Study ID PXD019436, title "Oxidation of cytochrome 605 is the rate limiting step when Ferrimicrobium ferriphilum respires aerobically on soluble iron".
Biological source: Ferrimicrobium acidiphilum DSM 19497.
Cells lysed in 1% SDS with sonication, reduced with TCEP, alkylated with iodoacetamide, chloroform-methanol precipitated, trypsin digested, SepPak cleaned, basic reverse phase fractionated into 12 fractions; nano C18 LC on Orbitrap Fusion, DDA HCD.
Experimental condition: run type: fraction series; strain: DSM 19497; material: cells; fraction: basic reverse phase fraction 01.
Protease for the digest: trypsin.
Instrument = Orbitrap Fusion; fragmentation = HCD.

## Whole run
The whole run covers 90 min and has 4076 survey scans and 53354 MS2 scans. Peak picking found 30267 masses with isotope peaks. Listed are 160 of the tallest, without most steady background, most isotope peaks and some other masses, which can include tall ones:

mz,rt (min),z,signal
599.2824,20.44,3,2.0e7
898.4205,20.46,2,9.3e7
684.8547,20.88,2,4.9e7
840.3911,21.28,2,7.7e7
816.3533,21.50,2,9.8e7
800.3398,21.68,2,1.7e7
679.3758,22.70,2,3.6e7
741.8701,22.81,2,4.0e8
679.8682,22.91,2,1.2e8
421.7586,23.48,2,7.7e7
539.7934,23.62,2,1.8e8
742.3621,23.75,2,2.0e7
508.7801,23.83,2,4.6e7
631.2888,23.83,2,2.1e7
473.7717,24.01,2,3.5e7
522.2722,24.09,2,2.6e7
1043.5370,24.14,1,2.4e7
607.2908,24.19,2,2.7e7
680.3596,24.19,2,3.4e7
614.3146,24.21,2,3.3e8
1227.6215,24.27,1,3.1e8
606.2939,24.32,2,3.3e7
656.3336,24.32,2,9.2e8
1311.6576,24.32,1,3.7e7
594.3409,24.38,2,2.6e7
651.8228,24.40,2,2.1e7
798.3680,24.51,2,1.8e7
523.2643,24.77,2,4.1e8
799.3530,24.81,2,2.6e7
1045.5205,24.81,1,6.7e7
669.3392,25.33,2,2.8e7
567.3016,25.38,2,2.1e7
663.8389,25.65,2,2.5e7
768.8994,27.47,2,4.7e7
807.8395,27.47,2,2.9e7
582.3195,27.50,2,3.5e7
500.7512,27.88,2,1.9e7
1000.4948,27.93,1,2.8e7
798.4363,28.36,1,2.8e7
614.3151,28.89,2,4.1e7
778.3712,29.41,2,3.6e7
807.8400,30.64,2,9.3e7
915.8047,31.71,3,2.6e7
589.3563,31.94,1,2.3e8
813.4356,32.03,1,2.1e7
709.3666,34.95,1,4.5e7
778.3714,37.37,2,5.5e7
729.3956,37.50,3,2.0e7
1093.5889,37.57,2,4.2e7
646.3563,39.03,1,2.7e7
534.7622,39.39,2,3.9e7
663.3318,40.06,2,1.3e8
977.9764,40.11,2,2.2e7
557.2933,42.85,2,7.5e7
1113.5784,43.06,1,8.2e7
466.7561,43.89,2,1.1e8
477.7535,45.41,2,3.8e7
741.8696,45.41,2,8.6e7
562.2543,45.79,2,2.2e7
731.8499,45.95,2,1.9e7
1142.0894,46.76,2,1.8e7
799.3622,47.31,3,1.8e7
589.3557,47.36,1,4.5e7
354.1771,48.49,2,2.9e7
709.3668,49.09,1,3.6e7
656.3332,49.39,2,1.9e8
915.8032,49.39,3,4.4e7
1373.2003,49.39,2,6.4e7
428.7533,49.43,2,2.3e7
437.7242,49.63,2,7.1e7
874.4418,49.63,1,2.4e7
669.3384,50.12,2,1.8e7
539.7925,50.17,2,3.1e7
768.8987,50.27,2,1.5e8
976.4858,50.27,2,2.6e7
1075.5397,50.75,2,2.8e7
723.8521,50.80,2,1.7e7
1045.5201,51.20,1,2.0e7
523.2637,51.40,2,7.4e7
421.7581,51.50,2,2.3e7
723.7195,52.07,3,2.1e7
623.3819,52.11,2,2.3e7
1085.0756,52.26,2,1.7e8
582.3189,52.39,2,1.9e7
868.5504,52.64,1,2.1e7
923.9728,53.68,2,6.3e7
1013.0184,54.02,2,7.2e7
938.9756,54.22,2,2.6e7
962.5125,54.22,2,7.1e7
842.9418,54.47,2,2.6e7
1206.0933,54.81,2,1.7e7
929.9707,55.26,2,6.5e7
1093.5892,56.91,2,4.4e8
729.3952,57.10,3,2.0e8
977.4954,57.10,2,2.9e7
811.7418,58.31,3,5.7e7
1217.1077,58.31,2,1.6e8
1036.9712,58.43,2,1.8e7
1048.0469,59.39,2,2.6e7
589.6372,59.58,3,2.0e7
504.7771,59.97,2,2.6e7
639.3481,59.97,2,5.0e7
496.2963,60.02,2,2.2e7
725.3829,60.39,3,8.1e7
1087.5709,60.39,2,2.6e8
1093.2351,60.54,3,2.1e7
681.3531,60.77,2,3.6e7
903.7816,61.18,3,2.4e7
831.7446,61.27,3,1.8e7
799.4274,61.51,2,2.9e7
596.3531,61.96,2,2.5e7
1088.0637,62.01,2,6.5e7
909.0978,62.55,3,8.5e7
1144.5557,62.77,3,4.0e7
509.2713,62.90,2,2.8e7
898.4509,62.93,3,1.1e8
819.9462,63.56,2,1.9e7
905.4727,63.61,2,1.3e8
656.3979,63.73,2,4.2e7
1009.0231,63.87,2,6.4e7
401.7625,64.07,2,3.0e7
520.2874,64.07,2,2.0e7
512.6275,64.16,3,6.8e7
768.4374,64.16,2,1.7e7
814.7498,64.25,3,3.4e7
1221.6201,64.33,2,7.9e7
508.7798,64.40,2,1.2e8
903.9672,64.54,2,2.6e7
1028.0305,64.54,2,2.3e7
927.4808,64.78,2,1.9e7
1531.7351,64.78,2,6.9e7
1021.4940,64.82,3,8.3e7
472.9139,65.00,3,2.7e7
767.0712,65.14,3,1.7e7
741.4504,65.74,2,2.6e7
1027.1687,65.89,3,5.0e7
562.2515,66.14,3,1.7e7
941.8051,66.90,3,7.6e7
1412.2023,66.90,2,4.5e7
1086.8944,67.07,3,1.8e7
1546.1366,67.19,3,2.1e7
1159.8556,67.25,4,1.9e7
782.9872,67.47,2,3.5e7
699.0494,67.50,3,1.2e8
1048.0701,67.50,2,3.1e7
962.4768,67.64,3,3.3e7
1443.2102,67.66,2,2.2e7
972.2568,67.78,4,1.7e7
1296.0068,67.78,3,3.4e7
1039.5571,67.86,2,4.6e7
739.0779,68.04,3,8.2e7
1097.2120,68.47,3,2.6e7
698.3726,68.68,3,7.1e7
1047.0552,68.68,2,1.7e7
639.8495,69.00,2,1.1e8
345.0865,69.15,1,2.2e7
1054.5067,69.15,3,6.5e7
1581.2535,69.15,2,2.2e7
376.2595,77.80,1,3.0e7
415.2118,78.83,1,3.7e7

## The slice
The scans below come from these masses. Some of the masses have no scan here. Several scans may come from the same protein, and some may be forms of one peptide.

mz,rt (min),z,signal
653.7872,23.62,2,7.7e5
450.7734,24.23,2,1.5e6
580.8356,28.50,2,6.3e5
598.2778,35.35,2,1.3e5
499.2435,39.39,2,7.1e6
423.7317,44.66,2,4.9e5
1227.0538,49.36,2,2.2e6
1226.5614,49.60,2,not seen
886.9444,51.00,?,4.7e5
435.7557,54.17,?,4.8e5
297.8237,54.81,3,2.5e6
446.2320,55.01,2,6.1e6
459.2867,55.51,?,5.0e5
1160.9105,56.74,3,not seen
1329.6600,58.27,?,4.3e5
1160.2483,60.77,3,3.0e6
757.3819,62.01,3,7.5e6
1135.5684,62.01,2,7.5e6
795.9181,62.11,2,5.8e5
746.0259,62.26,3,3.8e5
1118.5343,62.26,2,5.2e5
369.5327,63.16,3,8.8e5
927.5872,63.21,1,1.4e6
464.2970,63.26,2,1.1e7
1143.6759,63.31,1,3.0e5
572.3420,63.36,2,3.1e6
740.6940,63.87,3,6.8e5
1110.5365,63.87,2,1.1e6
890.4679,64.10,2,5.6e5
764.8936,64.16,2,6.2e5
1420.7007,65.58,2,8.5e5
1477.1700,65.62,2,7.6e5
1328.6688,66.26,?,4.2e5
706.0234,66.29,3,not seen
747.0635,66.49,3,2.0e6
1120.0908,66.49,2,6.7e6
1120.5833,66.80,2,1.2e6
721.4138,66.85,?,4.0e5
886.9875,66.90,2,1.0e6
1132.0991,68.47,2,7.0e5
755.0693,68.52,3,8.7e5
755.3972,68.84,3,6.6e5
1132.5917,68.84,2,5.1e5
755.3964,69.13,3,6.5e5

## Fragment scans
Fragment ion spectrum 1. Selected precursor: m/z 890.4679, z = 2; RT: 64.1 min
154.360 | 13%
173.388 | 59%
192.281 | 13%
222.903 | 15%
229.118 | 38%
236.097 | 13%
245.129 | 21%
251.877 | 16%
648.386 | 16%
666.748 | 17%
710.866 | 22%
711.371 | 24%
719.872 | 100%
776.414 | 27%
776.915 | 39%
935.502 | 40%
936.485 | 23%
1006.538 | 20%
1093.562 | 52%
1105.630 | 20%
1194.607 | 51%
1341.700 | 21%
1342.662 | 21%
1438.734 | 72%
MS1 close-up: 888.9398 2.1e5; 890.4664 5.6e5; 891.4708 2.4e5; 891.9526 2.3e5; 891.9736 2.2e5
Peak assignments:
mz,ion
719.87,y13++
1438.73,y13
1093.56,y10
1194.61,y11
935.50,y8
776.92,y14++ iso1
229.12,b2
776.41,y14++
711.37,y13-H2O++ iso1
710.87,y13-H2O++
245.13,internal PF
1341.70,y12
1006.54,y9
648.39,y5
Shortlist:
* VELPFTSASAEFNVLR 0.99

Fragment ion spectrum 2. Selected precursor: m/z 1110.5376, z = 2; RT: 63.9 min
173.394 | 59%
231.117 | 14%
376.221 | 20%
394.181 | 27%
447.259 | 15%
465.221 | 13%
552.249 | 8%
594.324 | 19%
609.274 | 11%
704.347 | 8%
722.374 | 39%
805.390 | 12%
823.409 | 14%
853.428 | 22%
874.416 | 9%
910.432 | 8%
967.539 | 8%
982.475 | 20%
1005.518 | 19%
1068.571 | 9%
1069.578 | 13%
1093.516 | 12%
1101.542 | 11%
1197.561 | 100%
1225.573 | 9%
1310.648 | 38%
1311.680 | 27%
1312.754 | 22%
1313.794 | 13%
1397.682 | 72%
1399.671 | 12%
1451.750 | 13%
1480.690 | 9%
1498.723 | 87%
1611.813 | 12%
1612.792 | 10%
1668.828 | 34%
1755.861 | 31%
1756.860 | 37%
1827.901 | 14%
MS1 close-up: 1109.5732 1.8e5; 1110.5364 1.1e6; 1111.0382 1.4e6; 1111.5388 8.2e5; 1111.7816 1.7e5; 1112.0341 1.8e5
Peak assignments:
mz,ion
1197.56,y12
1498.72,y15
1397.68,y14
722.37,y8
1310.65,y13
1756.86,y18 iso1
1668.83,y17
1755.86,y18
394.18,b3
853.43,y9
376.22,y4
982.48,y10
594.32,y6
1005.52,b10-H2O
447.26,y5
231.12,b2
823.41,b8
465.22,b4
805.39,b8-H2O
1611.81,y16
1093.52,y11-NH3
1101.54,prec-H2O++
609.27,b6
1480.69,b14-H2O
704.35,b7-H2O
910.43,b9
552.25,b5
Shortlist:
* MVYASGLTSLSQEMGAFASAAK 0.99

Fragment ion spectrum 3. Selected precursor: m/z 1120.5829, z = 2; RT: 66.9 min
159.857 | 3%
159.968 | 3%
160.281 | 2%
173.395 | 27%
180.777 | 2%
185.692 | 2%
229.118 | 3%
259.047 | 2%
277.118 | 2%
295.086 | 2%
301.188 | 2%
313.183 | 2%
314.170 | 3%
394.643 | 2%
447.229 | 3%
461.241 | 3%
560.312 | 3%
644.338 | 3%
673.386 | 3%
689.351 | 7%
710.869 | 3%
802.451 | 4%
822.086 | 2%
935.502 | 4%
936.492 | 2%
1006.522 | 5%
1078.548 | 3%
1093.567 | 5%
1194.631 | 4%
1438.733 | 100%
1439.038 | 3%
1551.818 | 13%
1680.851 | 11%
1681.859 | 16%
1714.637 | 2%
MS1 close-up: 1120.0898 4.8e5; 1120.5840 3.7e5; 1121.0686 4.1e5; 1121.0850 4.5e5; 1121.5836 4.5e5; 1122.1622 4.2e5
Against scan 1, the neutral mass is about 460.23 Da heavier. Shared peaks include that scan's y8, y9, y10, y11 and y13. Moved by the same mass: that scan's b2 to 689.35 (b6 here).
Peak assignments:
mz,ion
1438.73,y13
1681.86,y15 iso1
1551.82,y14
1680.85,y15
689.35,b6
1093.57,y10
1006.52,y9
1194.63,y11
935.50,y8
802.45,b7
710.87,y13-H2O++
560.31,b5
229.12,internal VE
314.17,b3
461.24,b4
277.12,internal Q(deam)F
Shortlist:
* LAQ(deam)FVELPFTSASAEFNVLR 0.85

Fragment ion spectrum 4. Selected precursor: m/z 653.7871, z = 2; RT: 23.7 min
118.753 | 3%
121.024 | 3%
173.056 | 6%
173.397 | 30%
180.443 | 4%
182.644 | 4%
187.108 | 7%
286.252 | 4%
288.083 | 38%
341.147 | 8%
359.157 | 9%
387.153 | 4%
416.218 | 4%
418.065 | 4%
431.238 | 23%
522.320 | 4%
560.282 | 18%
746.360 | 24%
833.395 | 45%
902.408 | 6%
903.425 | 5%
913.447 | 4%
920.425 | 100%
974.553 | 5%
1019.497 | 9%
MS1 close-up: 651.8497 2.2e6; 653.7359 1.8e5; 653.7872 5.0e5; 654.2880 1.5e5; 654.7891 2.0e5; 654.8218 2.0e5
Peak assignments:
mz,ion
920.43,y8
833.40,y7
288.08,b3
746.36,y6
431.24,y4
560.28,y5
359.16,a4
1019.50,y9
187.11,internal VS
902.41,y8-H2O
173.06,b2
387.15,b4
Shortlist:
* GDDVSSWEGAQR 0.99

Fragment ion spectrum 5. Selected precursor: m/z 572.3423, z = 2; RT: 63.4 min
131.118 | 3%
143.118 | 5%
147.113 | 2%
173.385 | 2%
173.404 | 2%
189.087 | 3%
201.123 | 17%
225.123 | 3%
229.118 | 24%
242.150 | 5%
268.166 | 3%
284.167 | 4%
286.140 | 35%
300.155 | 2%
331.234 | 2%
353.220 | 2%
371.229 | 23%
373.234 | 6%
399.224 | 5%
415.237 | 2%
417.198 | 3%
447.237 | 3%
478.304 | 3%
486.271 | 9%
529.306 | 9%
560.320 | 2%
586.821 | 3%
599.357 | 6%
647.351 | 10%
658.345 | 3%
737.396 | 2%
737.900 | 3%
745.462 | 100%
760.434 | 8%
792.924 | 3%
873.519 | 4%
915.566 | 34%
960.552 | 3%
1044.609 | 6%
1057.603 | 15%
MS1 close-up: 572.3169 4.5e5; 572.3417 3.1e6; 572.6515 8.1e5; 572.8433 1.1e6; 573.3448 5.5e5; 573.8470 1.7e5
Peak assignments:
mz,ion
745.46,y7
286.14,b3
915.57,y9
229.12,b2
371.23,a4
201.12,a2
486.27,internal PAVFA
373.23,y7++
599.36,internal PAVFAI
1044.61,y10
399.22,b4
268.17,internal GIP
478.30,y4
300.16,internal Q(deam)GI
331.23,y3
147.11,y1
415.24,internal PAVF
Shortlist:
* VQ(deam)GIPAVFAIK 0.99

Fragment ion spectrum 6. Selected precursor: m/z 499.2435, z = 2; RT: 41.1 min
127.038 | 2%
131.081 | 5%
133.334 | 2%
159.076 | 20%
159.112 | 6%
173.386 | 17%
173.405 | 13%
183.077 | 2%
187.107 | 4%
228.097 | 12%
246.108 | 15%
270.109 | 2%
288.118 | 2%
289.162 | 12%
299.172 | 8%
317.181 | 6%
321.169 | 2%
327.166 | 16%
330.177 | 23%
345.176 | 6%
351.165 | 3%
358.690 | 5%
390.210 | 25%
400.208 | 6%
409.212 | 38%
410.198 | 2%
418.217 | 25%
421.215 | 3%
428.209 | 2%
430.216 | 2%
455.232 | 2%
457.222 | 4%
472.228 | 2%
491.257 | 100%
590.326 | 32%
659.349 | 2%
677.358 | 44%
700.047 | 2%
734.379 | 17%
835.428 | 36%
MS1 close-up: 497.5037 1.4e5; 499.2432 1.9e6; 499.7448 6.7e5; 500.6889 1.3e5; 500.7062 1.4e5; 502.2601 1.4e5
Peak assignments: nothing assigned
Shortlist: unassigned

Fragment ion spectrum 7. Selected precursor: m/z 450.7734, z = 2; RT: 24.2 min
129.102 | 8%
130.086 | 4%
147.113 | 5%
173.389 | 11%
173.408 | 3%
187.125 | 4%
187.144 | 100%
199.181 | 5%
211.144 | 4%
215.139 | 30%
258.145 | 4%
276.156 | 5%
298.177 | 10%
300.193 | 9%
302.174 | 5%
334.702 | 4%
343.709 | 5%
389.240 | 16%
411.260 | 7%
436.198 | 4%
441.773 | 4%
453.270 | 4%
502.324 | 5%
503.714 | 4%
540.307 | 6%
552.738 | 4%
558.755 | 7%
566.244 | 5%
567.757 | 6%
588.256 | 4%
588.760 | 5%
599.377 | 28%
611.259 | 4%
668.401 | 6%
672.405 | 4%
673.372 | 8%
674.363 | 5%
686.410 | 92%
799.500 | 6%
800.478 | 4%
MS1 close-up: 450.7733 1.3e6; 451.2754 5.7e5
Peak assignments:
mz,ion
187.14,a2
686.41,y6
215.14,b2
599.38,y5
389.24,y3
298.18,internal LSP
300.19,y5++
129.10,y1-H2O
411.26,internal LSPI
668.40,y6-H2O
799.50,y7
302.17,b3
276.16,y2
343.71,y6++
502.32,y4
147.11,y1
211.14,internal PI
258.15,y2-H2O
453.27,internal PIIE
334.70,y6-H2O++
441.77,prec-H2O++
130.09,y1-NH3
Shortlist:
* TLSPIIEK 0.99

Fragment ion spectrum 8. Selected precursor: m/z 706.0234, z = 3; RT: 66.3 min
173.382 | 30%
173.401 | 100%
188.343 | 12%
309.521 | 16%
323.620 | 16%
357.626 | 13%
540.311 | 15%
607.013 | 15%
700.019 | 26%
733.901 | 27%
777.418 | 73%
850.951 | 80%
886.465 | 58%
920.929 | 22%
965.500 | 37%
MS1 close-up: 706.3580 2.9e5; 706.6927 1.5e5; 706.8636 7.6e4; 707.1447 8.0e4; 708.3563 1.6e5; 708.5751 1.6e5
Peak assignments:
mz,ion
850.95,y16++
777.42,y15++
886.47,y17++
965.50,y19++
733.90,y14++
700.02,prec-H2O+++
Shortlist:
* GEGTAFSSGGDVHEIIGELLK 0.90

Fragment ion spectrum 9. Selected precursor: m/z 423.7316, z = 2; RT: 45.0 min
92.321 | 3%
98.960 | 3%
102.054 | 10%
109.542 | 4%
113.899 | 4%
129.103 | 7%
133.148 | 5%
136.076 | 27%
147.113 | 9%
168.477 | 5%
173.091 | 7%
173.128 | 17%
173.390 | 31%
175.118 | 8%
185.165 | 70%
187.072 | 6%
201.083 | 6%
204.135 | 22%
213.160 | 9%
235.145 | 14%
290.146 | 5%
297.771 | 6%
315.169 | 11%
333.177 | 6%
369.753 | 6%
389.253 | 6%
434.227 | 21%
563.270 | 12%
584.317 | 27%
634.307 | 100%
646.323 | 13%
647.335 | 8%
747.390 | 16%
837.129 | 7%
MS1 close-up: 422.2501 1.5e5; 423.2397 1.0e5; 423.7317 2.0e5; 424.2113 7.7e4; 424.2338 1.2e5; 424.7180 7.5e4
Peak assignments:
mz,ion
634.31,y6
185.17,a2
204.14,y2
434.23,y4
747.39,y7
563.27,y5
315.17,y3-H2O
102.05,immonium E
213.16,b2
147.11,y1
129.10,y1-H2O
333.18,y3
187.07,internal EG
Shortlist:
* VIAETEGK 0.99

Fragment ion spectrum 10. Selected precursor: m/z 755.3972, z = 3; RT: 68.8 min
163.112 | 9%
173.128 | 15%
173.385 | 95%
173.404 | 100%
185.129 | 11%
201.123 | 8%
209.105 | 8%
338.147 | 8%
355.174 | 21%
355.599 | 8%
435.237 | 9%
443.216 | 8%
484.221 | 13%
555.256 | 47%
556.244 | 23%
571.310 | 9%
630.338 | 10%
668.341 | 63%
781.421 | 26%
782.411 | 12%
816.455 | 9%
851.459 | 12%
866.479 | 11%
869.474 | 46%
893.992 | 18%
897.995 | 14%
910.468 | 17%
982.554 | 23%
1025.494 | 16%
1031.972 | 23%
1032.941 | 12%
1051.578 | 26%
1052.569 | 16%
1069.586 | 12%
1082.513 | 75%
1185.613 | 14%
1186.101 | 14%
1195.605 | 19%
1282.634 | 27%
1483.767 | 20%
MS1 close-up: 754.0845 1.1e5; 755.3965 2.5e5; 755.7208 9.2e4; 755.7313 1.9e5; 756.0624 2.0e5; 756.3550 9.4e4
Peak assignments:
mz,ion
1082.51,y10
668.34,y6
555.26,y5
869.47,b9
1282.63,y12
1051.58,b11-H2O
781.42,y7
982.55,b10
355.17,y3
1483.77,b15
1195.61,y11
910.47,y8
1052.57,b11-NH3
1025.49,y9
173.13,internal LS-CO
484.22,y4
1069.59,b11
851.46,b9-H2O
185.13,b2
571.31,b6
338.15,y3-NH3
209.11,internal HA
201.12,internal LS
Shortlist:
* LAESGIGQLLSLGDQ(deam)ILAEHAQ 0.98

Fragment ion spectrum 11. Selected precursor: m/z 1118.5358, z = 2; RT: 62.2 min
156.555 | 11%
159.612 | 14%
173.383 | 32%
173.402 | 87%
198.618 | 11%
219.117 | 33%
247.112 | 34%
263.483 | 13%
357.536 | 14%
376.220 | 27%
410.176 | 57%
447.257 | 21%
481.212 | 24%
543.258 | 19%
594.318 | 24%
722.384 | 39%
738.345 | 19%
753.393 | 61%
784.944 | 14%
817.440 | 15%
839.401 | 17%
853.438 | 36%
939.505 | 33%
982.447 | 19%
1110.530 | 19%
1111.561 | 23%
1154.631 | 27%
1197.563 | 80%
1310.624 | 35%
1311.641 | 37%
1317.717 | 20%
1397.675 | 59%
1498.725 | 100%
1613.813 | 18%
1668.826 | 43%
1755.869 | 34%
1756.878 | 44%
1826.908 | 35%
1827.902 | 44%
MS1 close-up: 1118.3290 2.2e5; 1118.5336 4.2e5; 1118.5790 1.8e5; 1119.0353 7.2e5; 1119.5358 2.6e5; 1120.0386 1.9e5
Compared with scan 2, this peptide measures about 16.00 Da heavier. Recurring here: that scan's y8, y9, y12, y13, y14, y15, y17 and y18. Moved by the same mass: that scan's b2 to 247.11, b3 to 410.18, b4 to 481.21, b8 to 839.40.
Peak assignments:
mz,ion
1498.73,y15
1197.56,y12
1397.68,y14
410.18,b3
1756.88,y18 iso1
1827.90,y19 iso1
1668.83,y17
722.38,y8
853.44,y9
1310.62,y13
1826.91,y19
247.11,b2
1755.87,y18
219.12,a2
376.22,y4
481.21,b4
594.32,y6
447.26,y5
1110.53,y11
738.35,b7
839.40,b8
Shortlist:
* M(ox)VYASGLTSLSQEMGAFASAAK 0.99

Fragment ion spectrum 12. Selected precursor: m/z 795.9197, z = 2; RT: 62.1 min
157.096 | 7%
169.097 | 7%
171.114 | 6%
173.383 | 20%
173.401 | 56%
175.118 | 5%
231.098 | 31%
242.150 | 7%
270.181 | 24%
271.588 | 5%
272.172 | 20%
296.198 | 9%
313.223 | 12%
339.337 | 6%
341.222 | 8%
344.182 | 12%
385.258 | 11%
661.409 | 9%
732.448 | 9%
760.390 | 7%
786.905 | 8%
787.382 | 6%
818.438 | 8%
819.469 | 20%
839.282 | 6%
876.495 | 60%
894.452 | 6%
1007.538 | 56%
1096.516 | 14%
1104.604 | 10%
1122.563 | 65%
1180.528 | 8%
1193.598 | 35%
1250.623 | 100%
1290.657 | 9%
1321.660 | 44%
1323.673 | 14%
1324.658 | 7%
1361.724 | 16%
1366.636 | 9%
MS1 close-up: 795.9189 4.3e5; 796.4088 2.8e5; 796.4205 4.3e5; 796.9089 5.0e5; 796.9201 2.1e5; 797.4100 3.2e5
Peak assignments:
mz,ion
1250.62,y12
1122.56,y10
876.50,y8
1007.54,y9
1321.66,y13
1193.60,y11
270.18,b3
819.47,y7
272.17,y2
313.22,a4
385.26,y3
732.45,y6
661.41,y5
341.22,b4
786.91,prec-H2O++
157.10,b2
242.15,internal GLA
171.11,internal GL
175.12,y1
Shortlist:
* VGLAGADMGSAYLLPR 0.99

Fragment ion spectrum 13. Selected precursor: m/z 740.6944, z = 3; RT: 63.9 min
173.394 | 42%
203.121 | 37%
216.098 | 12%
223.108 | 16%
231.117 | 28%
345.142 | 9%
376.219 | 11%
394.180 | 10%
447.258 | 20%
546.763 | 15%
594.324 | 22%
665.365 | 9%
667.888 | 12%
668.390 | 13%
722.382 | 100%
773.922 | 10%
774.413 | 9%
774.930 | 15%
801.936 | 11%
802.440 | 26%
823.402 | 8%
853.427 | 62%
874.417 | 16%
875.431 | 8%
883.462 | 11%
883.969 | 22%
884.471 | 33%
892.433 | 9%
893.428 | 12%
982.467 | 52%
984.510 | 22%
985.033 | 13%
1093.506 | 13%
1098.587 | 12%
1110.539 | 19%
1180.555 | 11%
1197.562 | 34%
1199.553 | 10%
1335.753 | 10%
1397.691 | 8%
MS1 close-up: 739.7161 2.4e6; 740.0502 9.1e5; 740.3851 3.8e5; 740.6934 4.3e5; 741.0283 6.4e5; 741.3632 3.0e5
The same neutral mass as scan 2, at another charge and at about the same time. Shared peaks include that scan's y4, y5, y6, y8, y9, y10, y12 and y14.
Peak assignments:
mz,ion
722.38,y8
853.43,y9
982.47,y10
203.12,a2
1197.56,y12
231.12,b2
594.32,y6
447.26,y5
1110.54,b11
546.76,y11-H2O++
1093.51,y11-NH3
216.10,internal SQ
376.22,y4
394.18,b3
665.37,y7
345.14,internal SQE
892.43,b9-H2O
1397.69,y14
823.40,b8
Shortlist:
* MVYASGLTSLSQEMGAFASAAK 0.99

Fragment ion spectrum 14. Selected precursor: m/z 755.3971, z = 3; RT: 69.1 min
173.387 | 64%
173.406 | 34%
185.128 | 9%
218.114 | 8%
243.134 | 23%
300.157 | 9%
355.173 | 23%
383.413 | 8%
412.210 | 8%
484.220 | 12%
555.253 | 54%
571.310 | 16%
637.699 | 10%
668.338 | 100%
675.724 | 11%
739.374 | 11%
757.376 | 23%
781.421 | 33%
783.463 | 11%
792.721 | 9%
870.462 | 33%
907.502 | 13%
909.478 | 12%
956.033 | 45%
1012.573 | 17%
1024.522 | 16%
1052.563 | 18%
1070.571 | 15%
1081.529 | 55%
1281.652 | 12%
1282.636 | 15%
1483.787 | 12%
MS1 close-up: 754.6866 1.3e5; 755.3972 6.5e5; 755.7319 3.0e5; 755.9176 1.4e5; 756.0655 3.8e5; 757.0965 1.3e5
The same precursor as scan 10 and at about the same time. A modification may sit on another residue here, which would move the fragments between the two sites. Shared peaks include that scan's b2, b6, b15, y3, y4, y5, y6 and y7.
Peak assignments:
mz,ion
668.34,y6
1081.53,y10
555.25,y5
781.42,y7
870.46,b9
757.38,b8
355.17,y3
243.13,internal Q(deam)L
1052.56,b11-H2O
571.31,b6
1024.52,y9
1070.57,b11
1281.65,y12
1483.79,b15
484.22,y4
909.48,y8
739.37,b8-H2O
185.13,b2
300.16,internal IGQ(deam)
218.11,y2
Shortlist:
* LAESGIGQ(deam)LLSLGDQILAEHAQ 0.95

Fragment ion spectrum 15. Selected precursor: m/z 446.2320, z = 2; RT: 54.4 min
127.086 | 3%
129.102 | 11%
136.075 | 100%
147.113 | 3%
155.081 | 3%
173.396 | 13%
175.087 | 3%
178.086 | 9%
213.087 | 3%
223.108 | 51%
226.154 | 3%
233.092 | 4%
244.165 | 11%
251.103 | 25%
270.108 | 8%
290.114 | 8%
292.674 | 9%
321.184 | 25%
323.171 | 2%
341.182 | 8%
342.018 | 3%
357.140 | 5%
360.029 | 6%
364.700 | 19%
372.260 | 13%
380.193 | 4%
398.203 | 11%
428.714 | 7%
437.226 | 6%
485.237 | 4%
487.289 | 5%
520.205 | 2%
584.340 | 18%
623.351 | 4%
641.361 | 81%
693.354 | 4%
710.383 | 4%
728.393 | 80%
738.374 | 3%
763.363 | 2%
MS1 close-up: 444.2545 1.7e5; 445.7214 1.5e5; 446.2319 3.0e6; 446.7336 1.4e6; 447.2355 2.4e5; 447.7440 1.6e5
Peak assignments:
mz,ion
136.08,immonium Y
641.36,y6
728.39,y7
223.11,a2
321.18,y6++
251.10,b2
364.70,y7++
584.34,y5
372.26,y3
244.17,y2
398.20,internal GPDK
129.10,y1-H2O
292.67,y5++
341.18,internal PDK
270.11,internal GPD
290.11,b3-H2O
437.23,prec-H2O++
357.14,internal SGPD
487.29,y4
710.38,y7-H2O
233.09,b2-H2O
623.35,y6-H2O
226.15,y2-H2O
147.11,y1
155.08,internal GP
213.09,internal PD
127.09,internal GP-CO
520.21,b5
Shortlist:
* YSGPDKPK 0.99

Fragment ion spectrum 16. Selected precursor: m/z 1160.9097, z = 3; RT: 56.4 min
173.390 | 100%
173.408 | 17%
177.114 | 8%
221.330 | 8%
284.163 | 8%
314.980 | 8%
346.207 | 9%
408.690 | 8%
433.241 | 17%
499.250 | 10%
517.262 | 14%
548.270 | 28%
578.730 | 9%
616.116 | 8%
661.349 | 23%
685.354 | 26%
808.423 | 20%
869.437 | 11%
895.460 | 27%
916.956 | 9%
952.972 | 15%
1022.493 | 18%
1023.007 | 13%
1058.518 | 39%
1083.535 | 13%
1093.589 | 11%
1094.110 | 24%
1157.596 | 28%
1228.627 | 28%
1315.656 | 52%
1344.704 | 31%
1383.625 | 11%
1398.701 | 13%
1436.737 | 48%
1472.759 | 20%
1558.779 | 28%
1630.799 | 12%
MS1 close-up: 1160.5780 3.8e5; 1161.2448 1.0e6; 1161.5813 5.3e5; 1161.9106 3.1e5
Peak assignments:
mz,ion
1315.66,y12
1436.74,b15
1058.52,y9
1157.60,y10
548.27,y5
1228.63,y11
1558.78,y15
895.46,y8
685.35,b7
661.35,y6
808.42,y7
1022.49,y20++
433.24,y4
517.26,b5
1630.80,b17-H2O
869.44,b9
499.25,b5-H2O
346.21,y3
284.16,b3-H2O
Shortlist:
* TSLSQPAPSPTAANLPDTTASGVSAVYSFLN(deam)SQAK selected as M+1 0.80
* TSLSQPAPSPTAAN(deam)LPDTTASGVSAVYSFLN(deam)SQAK 0.05

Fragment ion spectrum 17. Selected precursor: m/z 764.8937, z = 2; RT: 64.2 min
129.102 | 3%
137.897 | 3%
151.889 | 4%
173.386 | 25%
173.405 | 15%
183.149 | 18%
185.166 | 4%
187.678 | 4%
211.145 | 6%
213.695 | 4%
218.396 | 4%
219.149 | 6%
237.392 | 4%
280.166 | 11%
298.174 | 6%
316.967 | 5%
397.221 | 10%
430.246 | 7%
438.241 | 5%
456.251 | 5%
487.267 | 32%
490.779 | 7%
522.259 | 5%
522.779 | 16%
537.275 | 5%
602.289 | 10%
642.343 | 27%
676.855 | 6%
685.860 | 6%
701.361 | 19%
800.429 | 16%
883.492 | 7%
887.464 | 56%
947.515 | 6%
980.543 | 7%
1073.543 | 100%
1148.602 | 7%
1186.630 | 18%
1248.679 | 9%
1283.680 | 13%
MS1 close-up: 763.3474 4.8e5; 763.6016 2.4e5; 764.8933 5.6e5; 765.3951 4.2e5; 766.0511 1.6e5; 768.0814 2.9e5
Peak assignments:
mz,ion
1073.54,y9
887.46,y8
487.27,y4
642.34,y11++
701.36,y6
1186.63,y10
183.15,internal PI-CO
800.43,y7
1283.68,y11
280.17,internal SPI-H2O
602.29,y5
397.22,internal PIW
430.25,y3
676.86,y12-H2O++
211.15,internal PI
298.17,internal SPI
685.86,y12++
537.28,y9++
129.10,y1-H2O
Shortlist:
* ASSPIWSVVDGPWK 0.99

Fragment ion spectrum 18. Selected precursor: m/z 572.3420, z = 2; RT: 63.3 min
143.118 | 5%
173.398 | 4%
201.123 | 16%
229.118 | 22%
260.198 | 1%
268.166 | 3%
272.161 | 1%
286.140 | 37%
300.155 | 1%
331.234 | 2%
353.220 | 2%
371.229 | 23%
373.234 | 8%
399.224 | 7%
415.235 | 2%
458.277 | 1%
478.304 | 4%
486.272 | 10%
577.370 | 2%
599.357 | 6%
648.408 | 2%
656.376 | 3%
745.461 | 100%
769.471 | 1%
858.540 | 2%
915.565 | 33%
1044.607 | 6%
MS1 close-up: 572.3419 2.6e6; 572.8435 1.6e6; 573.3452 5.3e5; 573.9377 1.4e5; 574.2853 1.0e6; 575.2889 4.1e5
The same precursor as scan 5 and at about the same time. Recurring here: that scan's b3, b4, y3, y4, y7, y7++, y9 and y10.
Peak assignments:
mz,ion
745.46,y7
286.14,b3
915.57,y9
371.23,a4
229.12,b2
201.12,a2
486.27,internal PAVFA
373.23,y7++
399.22,b4
1044.61,y10
599.36,internal PAVFAI
478.30,y4
268.17,internal GIP
858.54,y8
577.37,y5
648.41,y6
331.23,y3
415.24,internal PAVF
300.16,internal Q(deam)GI
260.20,y2
Shortlist:
* VQ(deam)GIPAVFAIK 0.99

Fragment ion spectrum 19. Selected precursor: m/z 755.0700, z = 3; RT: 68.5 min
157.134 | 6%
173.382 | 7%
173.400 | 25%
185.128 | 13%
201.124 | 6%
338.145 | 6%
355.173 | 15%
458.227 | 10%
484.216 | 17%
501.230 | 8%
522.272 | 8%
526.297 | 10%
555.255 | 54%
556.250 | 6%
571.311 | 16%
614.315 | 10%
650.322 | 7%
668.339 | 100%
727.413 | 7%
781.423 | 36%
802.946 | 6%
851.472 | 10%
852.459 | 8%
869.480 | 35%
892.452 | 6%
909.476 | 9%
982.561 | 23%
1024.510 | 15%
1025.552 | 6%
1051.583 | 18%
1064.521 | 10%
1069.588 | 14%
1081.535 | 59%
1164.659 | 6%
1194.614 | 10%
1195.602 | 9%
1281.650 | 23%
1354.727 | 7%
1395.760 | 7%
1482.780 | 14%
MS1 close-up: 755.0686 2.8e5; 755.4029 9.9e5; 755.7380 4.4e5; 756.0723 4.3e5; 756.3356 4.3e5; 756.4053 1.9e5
Relative to scan 14, this peptide measures about 0.98 Da lighter. Recurring here: scan 14's y4, y5, y6, y7, y8, y9, y10 and y12. Moved by the same mass: that scan's b9 to 869.48, b11 to 1069.59, b15 to 1482.78.
Peak assignments:
mz,ion
668.34,y6
1081.54,y10
555.26,y5
781.42,y7
869.48,b9
1281.65,y12
982.56,b10
1051.58,b11-H2O
484.22,y4
571.31,b6
355.17,y3
1024.51,y9
1069.59,b11
1482.78,b15
185.13,b2
851.47,b9-H2O
1194.61,y11
458.23,b5
909.48,y8
1354.73,b14
650.32,y6-H2O
1164.66,b12-H2O
201.12,internal LS
892.45,y8-NH3
157.13,a2
338.15,y3-NH3
Shortlist:
* LAESGIGQLLSLGDQILAEHAQ 0.99

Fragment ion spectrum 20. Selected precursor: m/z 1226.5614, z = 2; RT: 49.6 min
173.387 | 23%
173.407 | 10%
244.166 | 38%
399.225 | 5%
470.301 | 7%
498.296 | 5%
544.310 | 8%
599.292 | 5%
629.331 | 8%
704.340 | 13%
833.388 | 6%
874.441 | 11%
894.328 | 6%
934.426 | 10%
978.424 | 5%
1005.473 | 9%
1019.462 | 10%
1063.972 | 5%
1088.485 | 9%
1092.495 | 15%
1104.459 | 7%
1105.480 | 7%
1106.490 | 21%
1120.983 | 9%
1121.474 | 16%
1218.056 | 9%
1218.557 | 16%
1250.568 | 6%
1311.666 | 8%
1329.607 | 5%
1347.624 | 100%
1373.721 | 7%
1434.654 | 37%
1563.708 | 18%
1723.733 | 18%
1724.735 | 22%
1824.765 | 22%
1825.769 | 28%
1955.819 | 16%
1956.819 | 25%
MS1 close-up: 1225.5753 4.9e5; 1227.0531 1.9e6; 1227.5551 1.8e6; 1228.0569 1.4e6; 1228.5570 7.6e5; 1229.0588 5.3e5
Peak assignments:
mz,ion
1347.62,y14
244.17,y2
1434.65,y15
1825.77,y18 iso1
1956.82,y19 iso1
1724.74,y17 iso1
1824.77,y18
1723.73,y17
1563.71,y16
1218.56,prec-NH3++ iso1
1955.82,y19
1092.50,y11
704.34,y7
934.43,y9
1088.49,b10-NH3
1005.47,y10
1218.06,prec-NH3++
544.31,y6
1250.57,y13
833.39,y8
978.42,y19++
1329.61,y14-H2O
Shortlist:
* IVNGIMTC(cam)ESPGTSATEC(cam)GSGVPK 0.99

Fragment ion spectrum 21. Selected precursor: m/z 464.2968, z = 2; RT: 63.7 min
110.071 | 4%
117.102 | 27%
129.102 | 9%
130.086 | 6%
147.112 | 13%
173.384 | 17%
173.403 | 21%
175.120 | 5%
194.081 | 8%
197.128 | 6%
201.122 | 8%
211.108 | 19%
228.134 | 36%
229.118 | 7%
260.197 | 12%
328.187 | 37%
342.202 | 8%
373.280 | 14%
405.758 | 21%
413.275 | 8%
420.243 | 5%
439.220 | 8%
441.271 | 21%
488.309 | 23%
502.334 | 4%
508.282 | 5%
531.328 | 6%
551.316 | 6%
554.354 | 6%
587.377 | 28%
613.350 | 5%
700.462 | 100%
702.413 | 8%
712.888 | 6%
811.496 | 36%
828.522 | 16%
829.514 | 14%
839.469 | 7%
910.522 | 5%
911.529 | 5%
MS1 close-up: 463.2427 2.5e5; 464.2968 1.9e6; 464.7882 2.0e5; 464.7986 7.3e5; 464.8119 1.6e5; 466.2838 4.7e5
Peak assignments:
mz,ion
700.46,y6
328.19,internal LVD
228.13,b2
811.50,y7-NH3
587.38,y5
488.31,y4
441.27,internal LVDL
405.76,y7-H2O++
211.11,b2-NH3
828.52,y7
373.28,y3
147.11,y1
260.20,y2
129.10,y1-H2O
201.12,internal DL-CO
342.20,internal DLL
229.12,internal DL
130.09,y1-NH3
Shortlist:
* VQLVDLLK 0.99

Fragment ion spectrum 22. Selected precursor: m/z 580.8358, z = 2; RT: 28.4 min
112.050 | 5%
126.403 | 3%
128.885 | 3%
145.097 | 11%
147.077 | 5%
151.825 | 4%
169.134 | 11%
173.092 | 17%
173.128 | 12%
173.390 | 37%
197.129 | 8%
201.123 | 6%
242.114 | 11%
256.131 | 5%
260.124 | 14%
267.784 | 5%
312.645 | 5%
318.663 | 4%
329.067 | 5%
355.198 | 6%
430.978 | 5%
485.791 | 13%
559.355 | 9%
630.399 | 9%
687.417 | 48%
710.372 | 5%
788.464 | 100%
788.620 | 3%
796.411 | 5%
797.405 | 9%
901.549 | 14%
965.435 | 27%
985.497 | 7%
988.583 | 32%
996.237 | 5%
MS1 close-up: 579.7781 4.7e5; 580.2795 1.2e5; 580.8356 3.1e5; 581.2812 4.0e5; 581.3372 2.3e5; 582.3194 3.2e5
Peak assignments:
mz,ion
788.46,y8
687.42,y7
988.58,y10
173.09,b2
901.55,y9
260.12,b3
485.79,y10-H2O++
173.13,internal SI-CO
145.10,a2
242.11,b3-H2O
559.36,y5
630.40,y6
355.20,b4-H2O
201.12,internal SI
Shortlist:
* TASITGASLALR 0.99

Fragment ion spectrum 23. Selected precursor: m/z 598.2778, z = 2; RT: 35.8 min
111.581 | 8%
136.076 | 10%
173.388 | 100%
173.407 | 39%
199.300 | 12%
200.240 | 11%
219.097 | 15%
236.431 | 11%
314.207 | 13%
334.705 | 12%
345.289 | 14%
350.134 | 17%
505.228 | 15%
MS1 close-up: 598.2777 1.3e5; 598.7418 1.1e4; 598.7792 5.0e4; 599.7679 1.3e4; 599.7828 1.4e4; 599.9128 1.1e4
Peak assignments:
mz,ion
350.13,b3
505.23,y5
219.10,y2
136.08,immonium Y
Shortlist:
* GEYVEIQGTAE 0.80

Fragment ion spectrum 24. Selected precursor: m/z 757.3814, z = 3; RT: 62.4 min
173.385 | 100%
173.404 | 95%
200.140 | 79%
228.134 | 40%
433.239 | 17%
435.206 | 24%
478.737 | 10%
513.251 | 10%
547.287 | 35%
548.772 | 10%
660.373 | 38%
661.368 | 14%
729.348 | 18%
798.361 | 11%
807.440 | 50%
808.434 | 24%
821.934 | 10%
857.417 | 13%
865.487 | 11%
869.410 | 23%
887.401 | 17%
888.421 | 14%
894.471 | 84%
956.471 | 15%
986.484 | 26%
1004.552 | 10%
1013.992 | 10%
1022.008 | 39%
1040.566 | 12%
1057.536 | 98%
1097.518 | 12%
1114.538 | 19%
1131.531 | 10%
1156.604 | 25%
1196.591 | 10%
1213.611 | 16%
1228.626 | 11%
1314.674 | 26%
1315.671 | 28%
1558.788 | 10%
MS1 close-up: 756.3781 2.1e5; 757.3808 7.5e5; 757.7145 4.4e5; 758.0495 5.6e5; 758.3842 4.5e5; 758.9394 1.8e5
Peak assignments:
mz,ion
1057.54,y9
894.47,y8
200.14,a2
807.44,y7
228.13,b2
1022.01,y20++
660.37,y6
547.29,y5
1315.67,y12 iso1
1314.67,y12
1156.60,y10
1114.54,b12
433.24,y4
1213.61,b13
956.47,b10
1097.52,b12-NH3
1196.59,b13-NH3
Shortlist:
* NLPDTTASGVSAVYSFLNSQAK 0.90

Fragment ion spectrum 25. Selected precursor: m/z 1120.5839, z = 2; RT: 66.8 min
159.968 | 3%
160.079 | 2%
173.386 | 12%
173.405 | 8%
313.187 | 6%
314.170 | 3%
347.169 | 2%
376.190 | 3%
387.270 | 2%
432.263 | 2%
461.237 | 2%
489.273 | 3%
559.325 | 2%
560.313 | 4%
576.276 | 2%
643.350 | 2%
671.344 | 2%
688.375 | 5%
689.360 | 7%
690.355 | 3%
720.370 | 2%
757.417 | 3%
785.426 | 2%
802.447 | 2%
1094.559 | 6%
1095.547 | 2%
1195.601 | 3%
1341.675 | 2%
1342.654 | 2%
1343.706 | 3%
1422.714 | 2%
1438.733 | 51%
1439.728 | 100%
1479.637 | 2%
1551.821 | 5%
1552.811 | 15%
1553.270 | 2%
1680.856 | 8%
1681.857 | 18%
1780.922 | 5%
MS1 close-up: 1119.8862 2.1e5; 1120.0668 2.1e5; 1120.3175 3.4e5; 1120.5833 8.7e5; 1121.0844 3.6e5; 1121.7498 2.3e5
Peak assignments:
mz,ion
1439.73,y13
1681.86,y15
1552.81,y14
1094.56,y10
313.19,b3
688.38,b6
1780.92,y16
1195.60,y11
376.19,internal FVE
489.27,internal FVEL
1342.65,y12
720.37,y13++
671.34,b6-NH3
1422.71,y13-NH3
387.27,y3
559.33,b5
Shortlist:
* LAQFVELPFTSASAEFN(deam)VLR 0.80

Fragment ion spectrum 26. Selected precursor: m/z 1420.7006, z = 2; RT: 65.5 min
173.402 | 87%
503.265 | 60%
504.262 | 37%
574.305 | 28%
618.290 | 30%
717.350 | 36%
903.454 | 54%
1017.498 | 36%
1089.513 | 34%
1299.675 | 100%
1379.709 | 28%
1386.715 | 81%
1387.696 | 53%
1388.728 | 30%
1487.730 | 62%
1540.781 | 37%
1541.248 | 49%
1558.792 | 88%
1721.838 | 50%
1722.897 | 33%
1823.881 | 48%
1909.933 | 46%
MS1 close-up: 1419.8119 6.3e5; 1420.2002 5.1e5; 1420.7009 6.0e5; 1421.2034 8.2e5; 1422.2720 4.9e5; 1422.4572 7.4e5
Peak assignments: nothing assigned
Shortlist: unidentified

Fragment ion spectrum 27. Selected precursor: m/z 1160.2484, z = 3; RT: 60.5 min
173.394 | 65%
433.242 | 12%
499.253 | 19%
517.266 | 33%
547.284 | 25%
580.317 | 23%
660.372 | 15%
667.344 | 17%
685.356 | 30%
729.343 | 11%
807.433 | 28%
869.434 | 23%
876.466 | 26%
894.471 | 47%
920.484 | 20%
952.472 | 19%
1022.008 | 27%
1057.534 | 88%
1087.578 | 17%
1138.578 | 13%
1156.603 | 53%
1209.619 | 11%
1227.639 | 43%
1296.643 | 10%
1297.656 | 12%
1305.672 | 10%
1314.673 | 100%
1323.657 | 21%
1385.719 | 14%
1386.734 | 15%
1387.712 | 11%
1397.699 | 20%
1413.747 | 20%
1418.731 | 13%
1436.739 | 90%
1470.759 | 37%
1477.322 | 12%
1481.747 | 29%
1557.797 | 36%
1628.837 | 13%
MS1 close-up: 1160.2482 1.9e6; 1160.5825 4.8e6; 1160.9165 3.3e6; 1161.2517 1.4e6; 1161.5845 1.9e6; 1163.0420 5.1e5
Relative to scan 24, the neutral mass is about 1208.60 Da heavier. Recurring here: that scan's y5, y6, y7, y8, y9, y10, y12 and y20++. Shifted by that mass: scan 24's b2 to 1436.74 (b15 here).
Peak assignments:
mz,ion
1314.67,y12
1436.74,b15
1057.53,y9
1156.60,y10
894.47,y8
1227.64,y11
1470.76,y14
1557.80,y15
517.27,b5
685.36,b7
1481.75,y30++
807.43,y7
1022.01,y20++
876.47,y8-H2O
547.28,y5
869.43,b9
1323.66,b14
1397.70,y28++
1413.75,y13
499.25,b5-H2O
667.34,b7-H2O
660.37,y6
1138.58,b12
1628.84,y16
1418.73,b15-H2O
433.24,y4
1297.66,y12-NH3
1209.62,b13
1305.67,y26++
Shortlist:
* TSLSQPAPSPTAANLPDTTASGVSAVYSFLNSQAK 0.99

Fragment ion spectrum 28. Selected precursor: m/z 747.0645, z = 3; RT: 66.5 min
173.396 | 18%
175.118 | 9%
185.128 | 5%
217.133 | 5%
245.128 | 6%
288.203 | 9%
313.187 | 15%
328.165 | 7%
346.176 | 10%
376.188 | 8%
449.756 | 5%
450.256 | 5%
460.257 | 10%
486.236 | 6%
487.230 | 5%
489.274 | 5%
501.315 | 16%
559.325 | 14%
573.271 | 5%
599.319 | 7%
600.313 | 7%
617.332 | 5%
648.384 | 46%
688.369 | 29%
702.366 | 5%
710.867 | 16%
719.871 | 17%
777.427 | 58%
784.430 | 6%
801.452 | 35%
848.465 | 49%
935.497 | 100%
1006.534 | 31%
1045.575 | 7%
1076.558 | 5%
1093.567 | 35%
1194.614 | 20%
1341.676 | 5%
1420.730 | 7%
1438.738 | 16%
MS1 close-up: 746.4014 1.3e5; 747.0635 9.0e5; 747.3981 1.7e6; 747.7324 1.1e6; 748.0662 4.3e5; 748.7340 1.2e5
Against scan 3, this peptide measures about 0.98 Da lighter. Shared peaks include scan 3's y8, y9, y10, y11 and y13. Shifted by that mass: that scan's b3 to 313.19, b4 to 460.26, b5 to 559.33, b6 to 688.37.
Peak assignments:
mz,ion
935.50,y8
777.43,y6
848.47,y7
648.38,y5
801.45,b7
1093.57,y10
1006.53,y9
688.37,b6
1194.61,y11
719.87,y13++
710.87,y13-H2O++
501.32,y4
1438.74,y13
313.19,b3
559.33,b5
460.26,b4
346.18,internal PFT
175.12,y1
288.20,y2
376.19,internal FVE
1420.73,y13-H2O
1045.58,b9
328.17,internal PFT-H2O
245.13,internal PF
784.43,b7-NH3
1341.68,y12
185.13,b2
217.13,internal PF-CO
489.27,internal FVEL
Shortlist:
* LAQFVELPFTSASAEFNVLR 0.99

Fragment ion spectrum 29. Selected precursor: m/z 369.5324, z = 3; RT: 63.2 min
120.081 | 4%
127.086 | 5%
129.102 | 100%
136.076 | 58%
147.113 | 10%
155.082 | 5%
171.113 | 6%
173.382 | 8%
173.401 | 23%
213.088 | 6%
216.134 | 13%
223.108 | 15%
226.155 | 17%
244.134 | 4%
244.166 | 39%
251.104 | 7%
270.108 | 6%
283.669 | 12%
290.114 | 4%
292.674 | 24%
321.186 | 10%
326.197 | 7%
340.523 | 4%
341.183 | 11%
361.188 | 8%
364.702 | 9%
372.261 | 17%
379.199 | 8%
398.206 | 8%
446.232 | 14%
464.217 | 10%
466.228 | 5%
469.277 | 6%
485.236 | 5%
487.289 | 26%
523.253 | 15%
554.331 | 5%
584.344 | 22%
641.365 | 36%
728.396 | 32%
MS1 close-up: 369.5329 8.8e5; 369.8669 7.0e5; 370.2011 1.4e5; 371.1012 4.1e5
Relative to scan 15, the neutral mass is about 215.13 Da heavier. Recurring here: that scan's y3, y4, y5, y5++, y6, y6++, y7 and y7++. Moved by the same mass: scan 15's b2 to 466.23 (b4 here).
Peak assignments:
mz,ion
129.10,y1-H2O
136.08,immonium Y
244.17,y2
641.37,y6
728.40,y7
487.29,y4
292.67,y5++
584.34,y5
226.16,y2-H2O
372.26,y3
223.11,internal YS-CO
523.25,b5
446.23,y8++
216.13,b2
283.67,y5-H2O++
341.18,internal PDK
321.19,y6++
147.11,y1
364.70,y7++
398.21,internal GPDK
361.19,b3-H2O
379.20,b3
251.10,internal YS
213.09,internal PD
469.28,y4-H2O
270.11,internal GPD
127.09,internal GP-CO
155.08,internal GP
466.23,b4
340.52,y9+++
Shortlist:
* SKYSGPDKPK 0.99

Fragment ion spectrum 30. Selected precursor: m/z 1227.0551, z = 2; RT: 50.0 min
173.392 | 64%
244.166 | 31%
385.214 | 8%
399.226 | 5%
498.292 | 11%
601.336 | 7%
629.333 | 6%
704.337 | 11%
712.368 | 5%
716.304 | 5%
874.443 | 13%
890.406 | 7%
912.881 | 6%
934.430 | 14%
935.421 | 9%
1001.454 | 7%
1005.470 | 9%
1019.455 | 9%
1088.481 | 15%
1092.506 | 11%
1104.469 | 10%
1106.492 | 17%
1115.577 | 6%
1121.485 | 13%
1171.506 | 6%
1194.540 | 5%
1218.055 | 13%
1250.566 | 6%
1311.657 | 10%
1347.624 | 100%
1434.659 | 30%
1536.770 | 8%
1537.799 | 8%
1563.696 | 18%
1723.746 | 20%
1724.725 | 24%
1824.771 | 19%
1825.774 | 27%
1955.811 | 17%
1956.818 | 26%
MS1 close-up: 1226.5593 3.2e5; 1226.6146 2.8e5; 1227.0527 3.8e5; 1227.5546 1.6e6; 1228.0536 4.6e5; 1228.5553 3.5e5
Against scan 20, the neutral mass is about 0.99 Da heavier. The peaks in common include scan 20's y11, y13, y14, y15, y16, y17, y18 and y19.
Peak assignments:
mz,ion
1347.62,y14
244.17,y2
1434.66,y15
1825.77,y18 iso1
1956.82,y19 iso1
1723.75,y17
1824.77,y18
1563.70,y16
1106.49,b10
1955.81,y19
1088.48,b10-H2O
934.43,y9
1218.06,prec-H2O++
1092.51,y11
704.34,y7
498.29,b5
1019.46,b9
1005.47,y10
385.21,b4
890.41,b8
601.34,a6
1001.45,b9-H2O
629.33,b6
1250.57,y13
912.88,y18++
712.37,b7-H2O
Shortlist:
* IVN(deam)GIMTC(cam)ESPGTSATEC(cam)GSGVPK 0.90

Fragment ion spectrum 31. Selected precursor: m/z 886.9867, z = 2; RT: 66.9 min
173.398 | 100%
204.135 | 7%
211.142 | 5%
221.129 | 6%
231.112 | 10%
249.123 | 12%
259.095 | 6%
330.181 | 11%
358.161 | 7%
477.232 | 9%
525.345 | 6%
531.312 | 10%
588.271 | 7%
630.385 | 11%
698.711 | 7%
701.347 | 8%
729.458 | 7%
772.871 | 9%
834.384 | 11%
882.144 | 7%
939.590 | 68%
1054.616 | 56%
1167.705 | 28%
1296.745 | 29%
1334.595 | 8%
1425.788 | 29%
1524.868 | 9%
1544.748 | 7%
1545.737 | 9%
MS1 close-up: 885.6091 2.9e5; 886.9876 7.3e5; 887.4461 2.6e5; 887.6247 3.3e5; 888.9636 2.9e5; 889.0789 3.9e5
Peak assignments:
mz,ion
939.59,y9
1054.62,y10
1425.79,y13
1296.75,y12
1167.71,y11
249.12,b2
630.39,y6
834.38,b7
330.18,b3-H2O
231.11,b2-H2O
531.31,y5
1524.87,y14
477.23,b4
701.35,b6-H2O
204.14,y2
588.27,b5-H2O
729.46,y7
358.16,internal VEE
259.10,internal EE
221.13,a2
Shortlist:
* FTVEELDPLVVDLVGK 0.99

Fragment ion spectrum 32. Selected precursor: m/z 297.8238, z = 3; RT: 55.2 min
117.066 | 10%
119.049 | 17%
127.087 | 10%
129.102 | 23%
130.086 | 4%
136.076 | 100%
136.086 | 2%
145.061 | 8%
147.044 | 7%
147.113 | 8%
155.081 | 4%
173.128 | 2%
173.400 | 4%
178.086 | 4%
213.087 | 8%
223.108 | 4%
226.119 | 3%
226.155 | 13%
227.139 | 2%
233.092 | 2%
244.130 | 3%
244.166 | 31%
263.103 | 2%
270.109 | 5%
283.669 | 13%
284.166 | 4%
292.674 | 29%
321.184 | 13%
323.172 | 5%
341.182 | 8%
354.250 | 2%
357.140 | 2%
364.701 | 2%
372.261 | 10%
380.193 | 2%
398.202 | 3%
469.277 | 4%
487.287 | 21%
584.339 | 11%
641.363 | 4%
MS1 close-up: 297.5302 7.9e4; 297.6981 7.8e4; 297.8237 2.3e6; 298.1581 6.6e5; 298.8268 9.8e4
Same neutral mass as scan 15, at another charge. The peaks in common include that scan's y2, y3, y4, y5, y5++, y6, y6++ and y7++.
Peak assignments:
mz,ion
136.08,immonium Y
244.17,y2
292.67,y5++
129.10,y1-H2O
487.29,y4
283.67,y5-H2O++
321.18,y6++
226.16,y2-H2O
584.34,y5
117.07,internal SG-CO
372.26,y3
127.09,internal GP-CO
213.09,internal PD
341.18,internal PDK
145.06,internal SG
147.11,y1
270.11,internal GPD
130.09,y1-NH3
641.36,y6
223.11,a2
469.28,y4-H2O
155.08,internal GP
244.13,internal DK
398.20,internal GPDK
354.25,y3-H2O
357.14,internal SGPD
364.70,y7++
227.14,y2-NH3
233.09,b2-H2O
Shortlist:
* YSGPDKPK 0.99

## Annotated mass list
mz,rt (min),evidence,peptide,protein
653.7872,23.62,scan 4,GDDVSSWEGAQR,Putative short-chain type dehydrogenase/reductase (A0A0D8FTW6)
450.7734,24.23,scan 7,TLSPIIEK,trxA1
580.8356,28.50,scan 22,TASITGASLALR,rph
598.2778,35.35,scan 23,GEYVEIQGTAE (uncertain),"rph, if the peptide is right"
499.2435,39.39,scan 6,unknown,-
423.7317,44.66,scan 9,VIAETEGK,trxA1
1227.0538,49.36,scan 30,IVN(deam)GIMTC(cam)ESPGTSATEC(cam)GSGVPK,Bacterial extracellular solute-binding protein (A0A0D8FVB3)
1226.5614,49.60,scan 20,IVNGIMTC(cam)ESPGTSATEC(cam)GSGVPK,Bacterial extracellular solute-binding protein (A0A0D8FVB3)
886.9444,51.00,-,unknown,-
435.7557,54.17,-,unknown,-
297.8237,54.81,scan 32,YSGPDKPK,Bacterial extracellular solute-binding protein (A0A0D8FVB3)
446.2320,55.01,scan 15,YSGPDKPK,Bacterial extracellular solute-binding protein (A0A0D8FVB3)
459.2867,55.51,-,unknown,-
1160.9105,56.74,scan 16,TSLSQPAPSPTAANLPDTTASGVSAVYSFLN(deam)SQAK selected as M+1 (uncertain),Bacterial extracellular solute-binding protein (A0A0D8FVB3)
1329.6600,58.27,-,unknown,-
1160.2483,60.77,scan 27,TSLSQPAPSPTAANLPDTTASGVSAVYSFLNSQAK,Bacterial extracellular solute-binding protein (A0A0D8FVB3)
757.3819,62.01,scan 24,NLPDTTASGVSAVYSFLNSQAK,Bacterial extracellular solute-binding protein (A0A0D8FVB3)
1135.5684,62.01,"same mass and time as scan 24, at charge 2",NLPDTTASGVSAVYSFLNSQAK,Bacterial extracellular solute-binding protein (A0A0D8FVB3)
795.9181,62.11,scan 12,VGLAGADMGSAYLLPR,paaG2
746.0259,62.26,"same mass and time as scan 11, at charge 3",M(ox)VYASGLTSLSQEMGAFASAAK,Bacterial extracellular solute-binding protein (A0A0D8FVB3)
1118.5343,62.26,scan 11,M(ox)VYASGLTSLSQEMGAFASAAK,Bacterial extracellular solute-binding protein (A0A0D8FVB3)
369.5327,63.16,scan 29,SKYSGPDKPK,Bacterial extracellular solute-binding protein (A0A0D8FVB3)
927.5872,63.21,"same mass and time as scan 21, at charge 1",VQLVDLLK,rph
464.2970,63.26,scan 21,VQLVDLLK,rph
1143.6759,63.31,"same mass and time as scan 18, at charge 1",VQ(deam)GIPAVFAIK,trxA1
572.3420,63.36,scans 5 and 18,VQ(deam)GIPAVFAIK,trxA1
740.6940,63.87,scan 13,MVYASGLTSLSQEMGAFASAAK,Bacterial extracellular solute-binding protein (A0A0D8FVB3)
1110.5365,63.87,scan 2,MVYASGLTSLSQEMGAFASAAK,Bacterial extracellular solute-binding protein (A0A0D8FVB3)
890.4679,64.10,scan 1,VELPFTSASAEFNVLR,Bacterial extracellular solute-binding protein (A0A0D8FVB3)
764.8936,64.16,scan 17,ASSPIWSVVDGPWK,Bacterial extracellular solute-binding protein (A0A0D8FVB3)
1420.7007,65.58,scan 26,unknown,-
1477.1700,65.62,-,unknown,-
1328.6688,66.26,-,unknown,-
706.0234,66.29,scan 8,GEGTAFSSGGDVHEIIGELLK,paaG2
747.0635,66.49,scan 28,LAQFVELPFTSASAEFNVLR,Bacterial extracellular solute-binding protein (A0A0D8FVB3)
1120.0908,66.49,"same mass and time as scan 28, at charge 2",LAQFVELPFTSASAEFNVLR,Bacterial extracellular solute-binding protein (A0A0D8FVB3)
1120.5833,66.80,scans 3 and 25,LAQ(deam)FVELPFTSASAEFNVLR,Bacterial extracellular solute-binding protein (A0A0D8FVB3)
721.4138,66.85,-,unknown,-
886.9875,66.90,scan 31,FTVEELDPLVVDLVGK,Putative short-chain type dehydrogenase/reductase (A0A0D8FTW6)
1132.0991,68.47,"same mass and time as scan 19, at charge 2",LAESGIGQLLSLGDQILAEHAQ,rph
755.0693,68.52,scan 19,LAESGIGQLLSLGDQILAEHAQ,rph
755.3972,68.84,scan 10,LAESGIGQLLSLGDQ(deam)ILAEHAQ,rph
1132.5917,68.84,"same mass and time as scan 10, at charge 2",LAESGIGQLLSLGDQ(deam)ILAEHAQ,rph
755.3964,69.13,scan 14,LAESGIGQ(deam)LLSLGDQILAEHAQ,rph

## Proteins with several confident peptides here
- Scans 1, 2, 3, 11, 13, 15, 16, 17, 20, 24, 27, 28, 29, 30 and 32: 9 peptides of Bacterial extracellular solute-binding protein (FEAC_09250, A0A0D8FVB3). These scans cover residues 200-234, 240-253, 269-298, 421-444 and 452-473 of its 612 residues. Scan 25 may belong here too.
- Scans 4 and 31: 2 peptides of Putative short-chain type dehydrogenase/reductase (FEAC_14920, A0A0D8FTW6). These scans cover residues 71-82 and 276-291 of its 304 residues.
- Scans 5, 7, 9 and 18: 3 peptides of Thioredoxin (trxA1, A0A0D8FWZ9). These scans cover residues 37-52 and 72-82 of its 237 residues.
- Scans 8 and 12: 2 peptides of 1,2-epoxyphenylacetyl-CoA isomerase (paaG2, A0A0D8FQ71). These scans cover residues 67-87 and 151-166 of its 275 residues.
- Scans 10, 14, 19, 21 and 22: 3 peptides of Ribonuclease PH (rph, A0A0D8FXU6). These scans cover residues 129-140 and 214-243 of its 243 residues. Scan 23 may belong here too.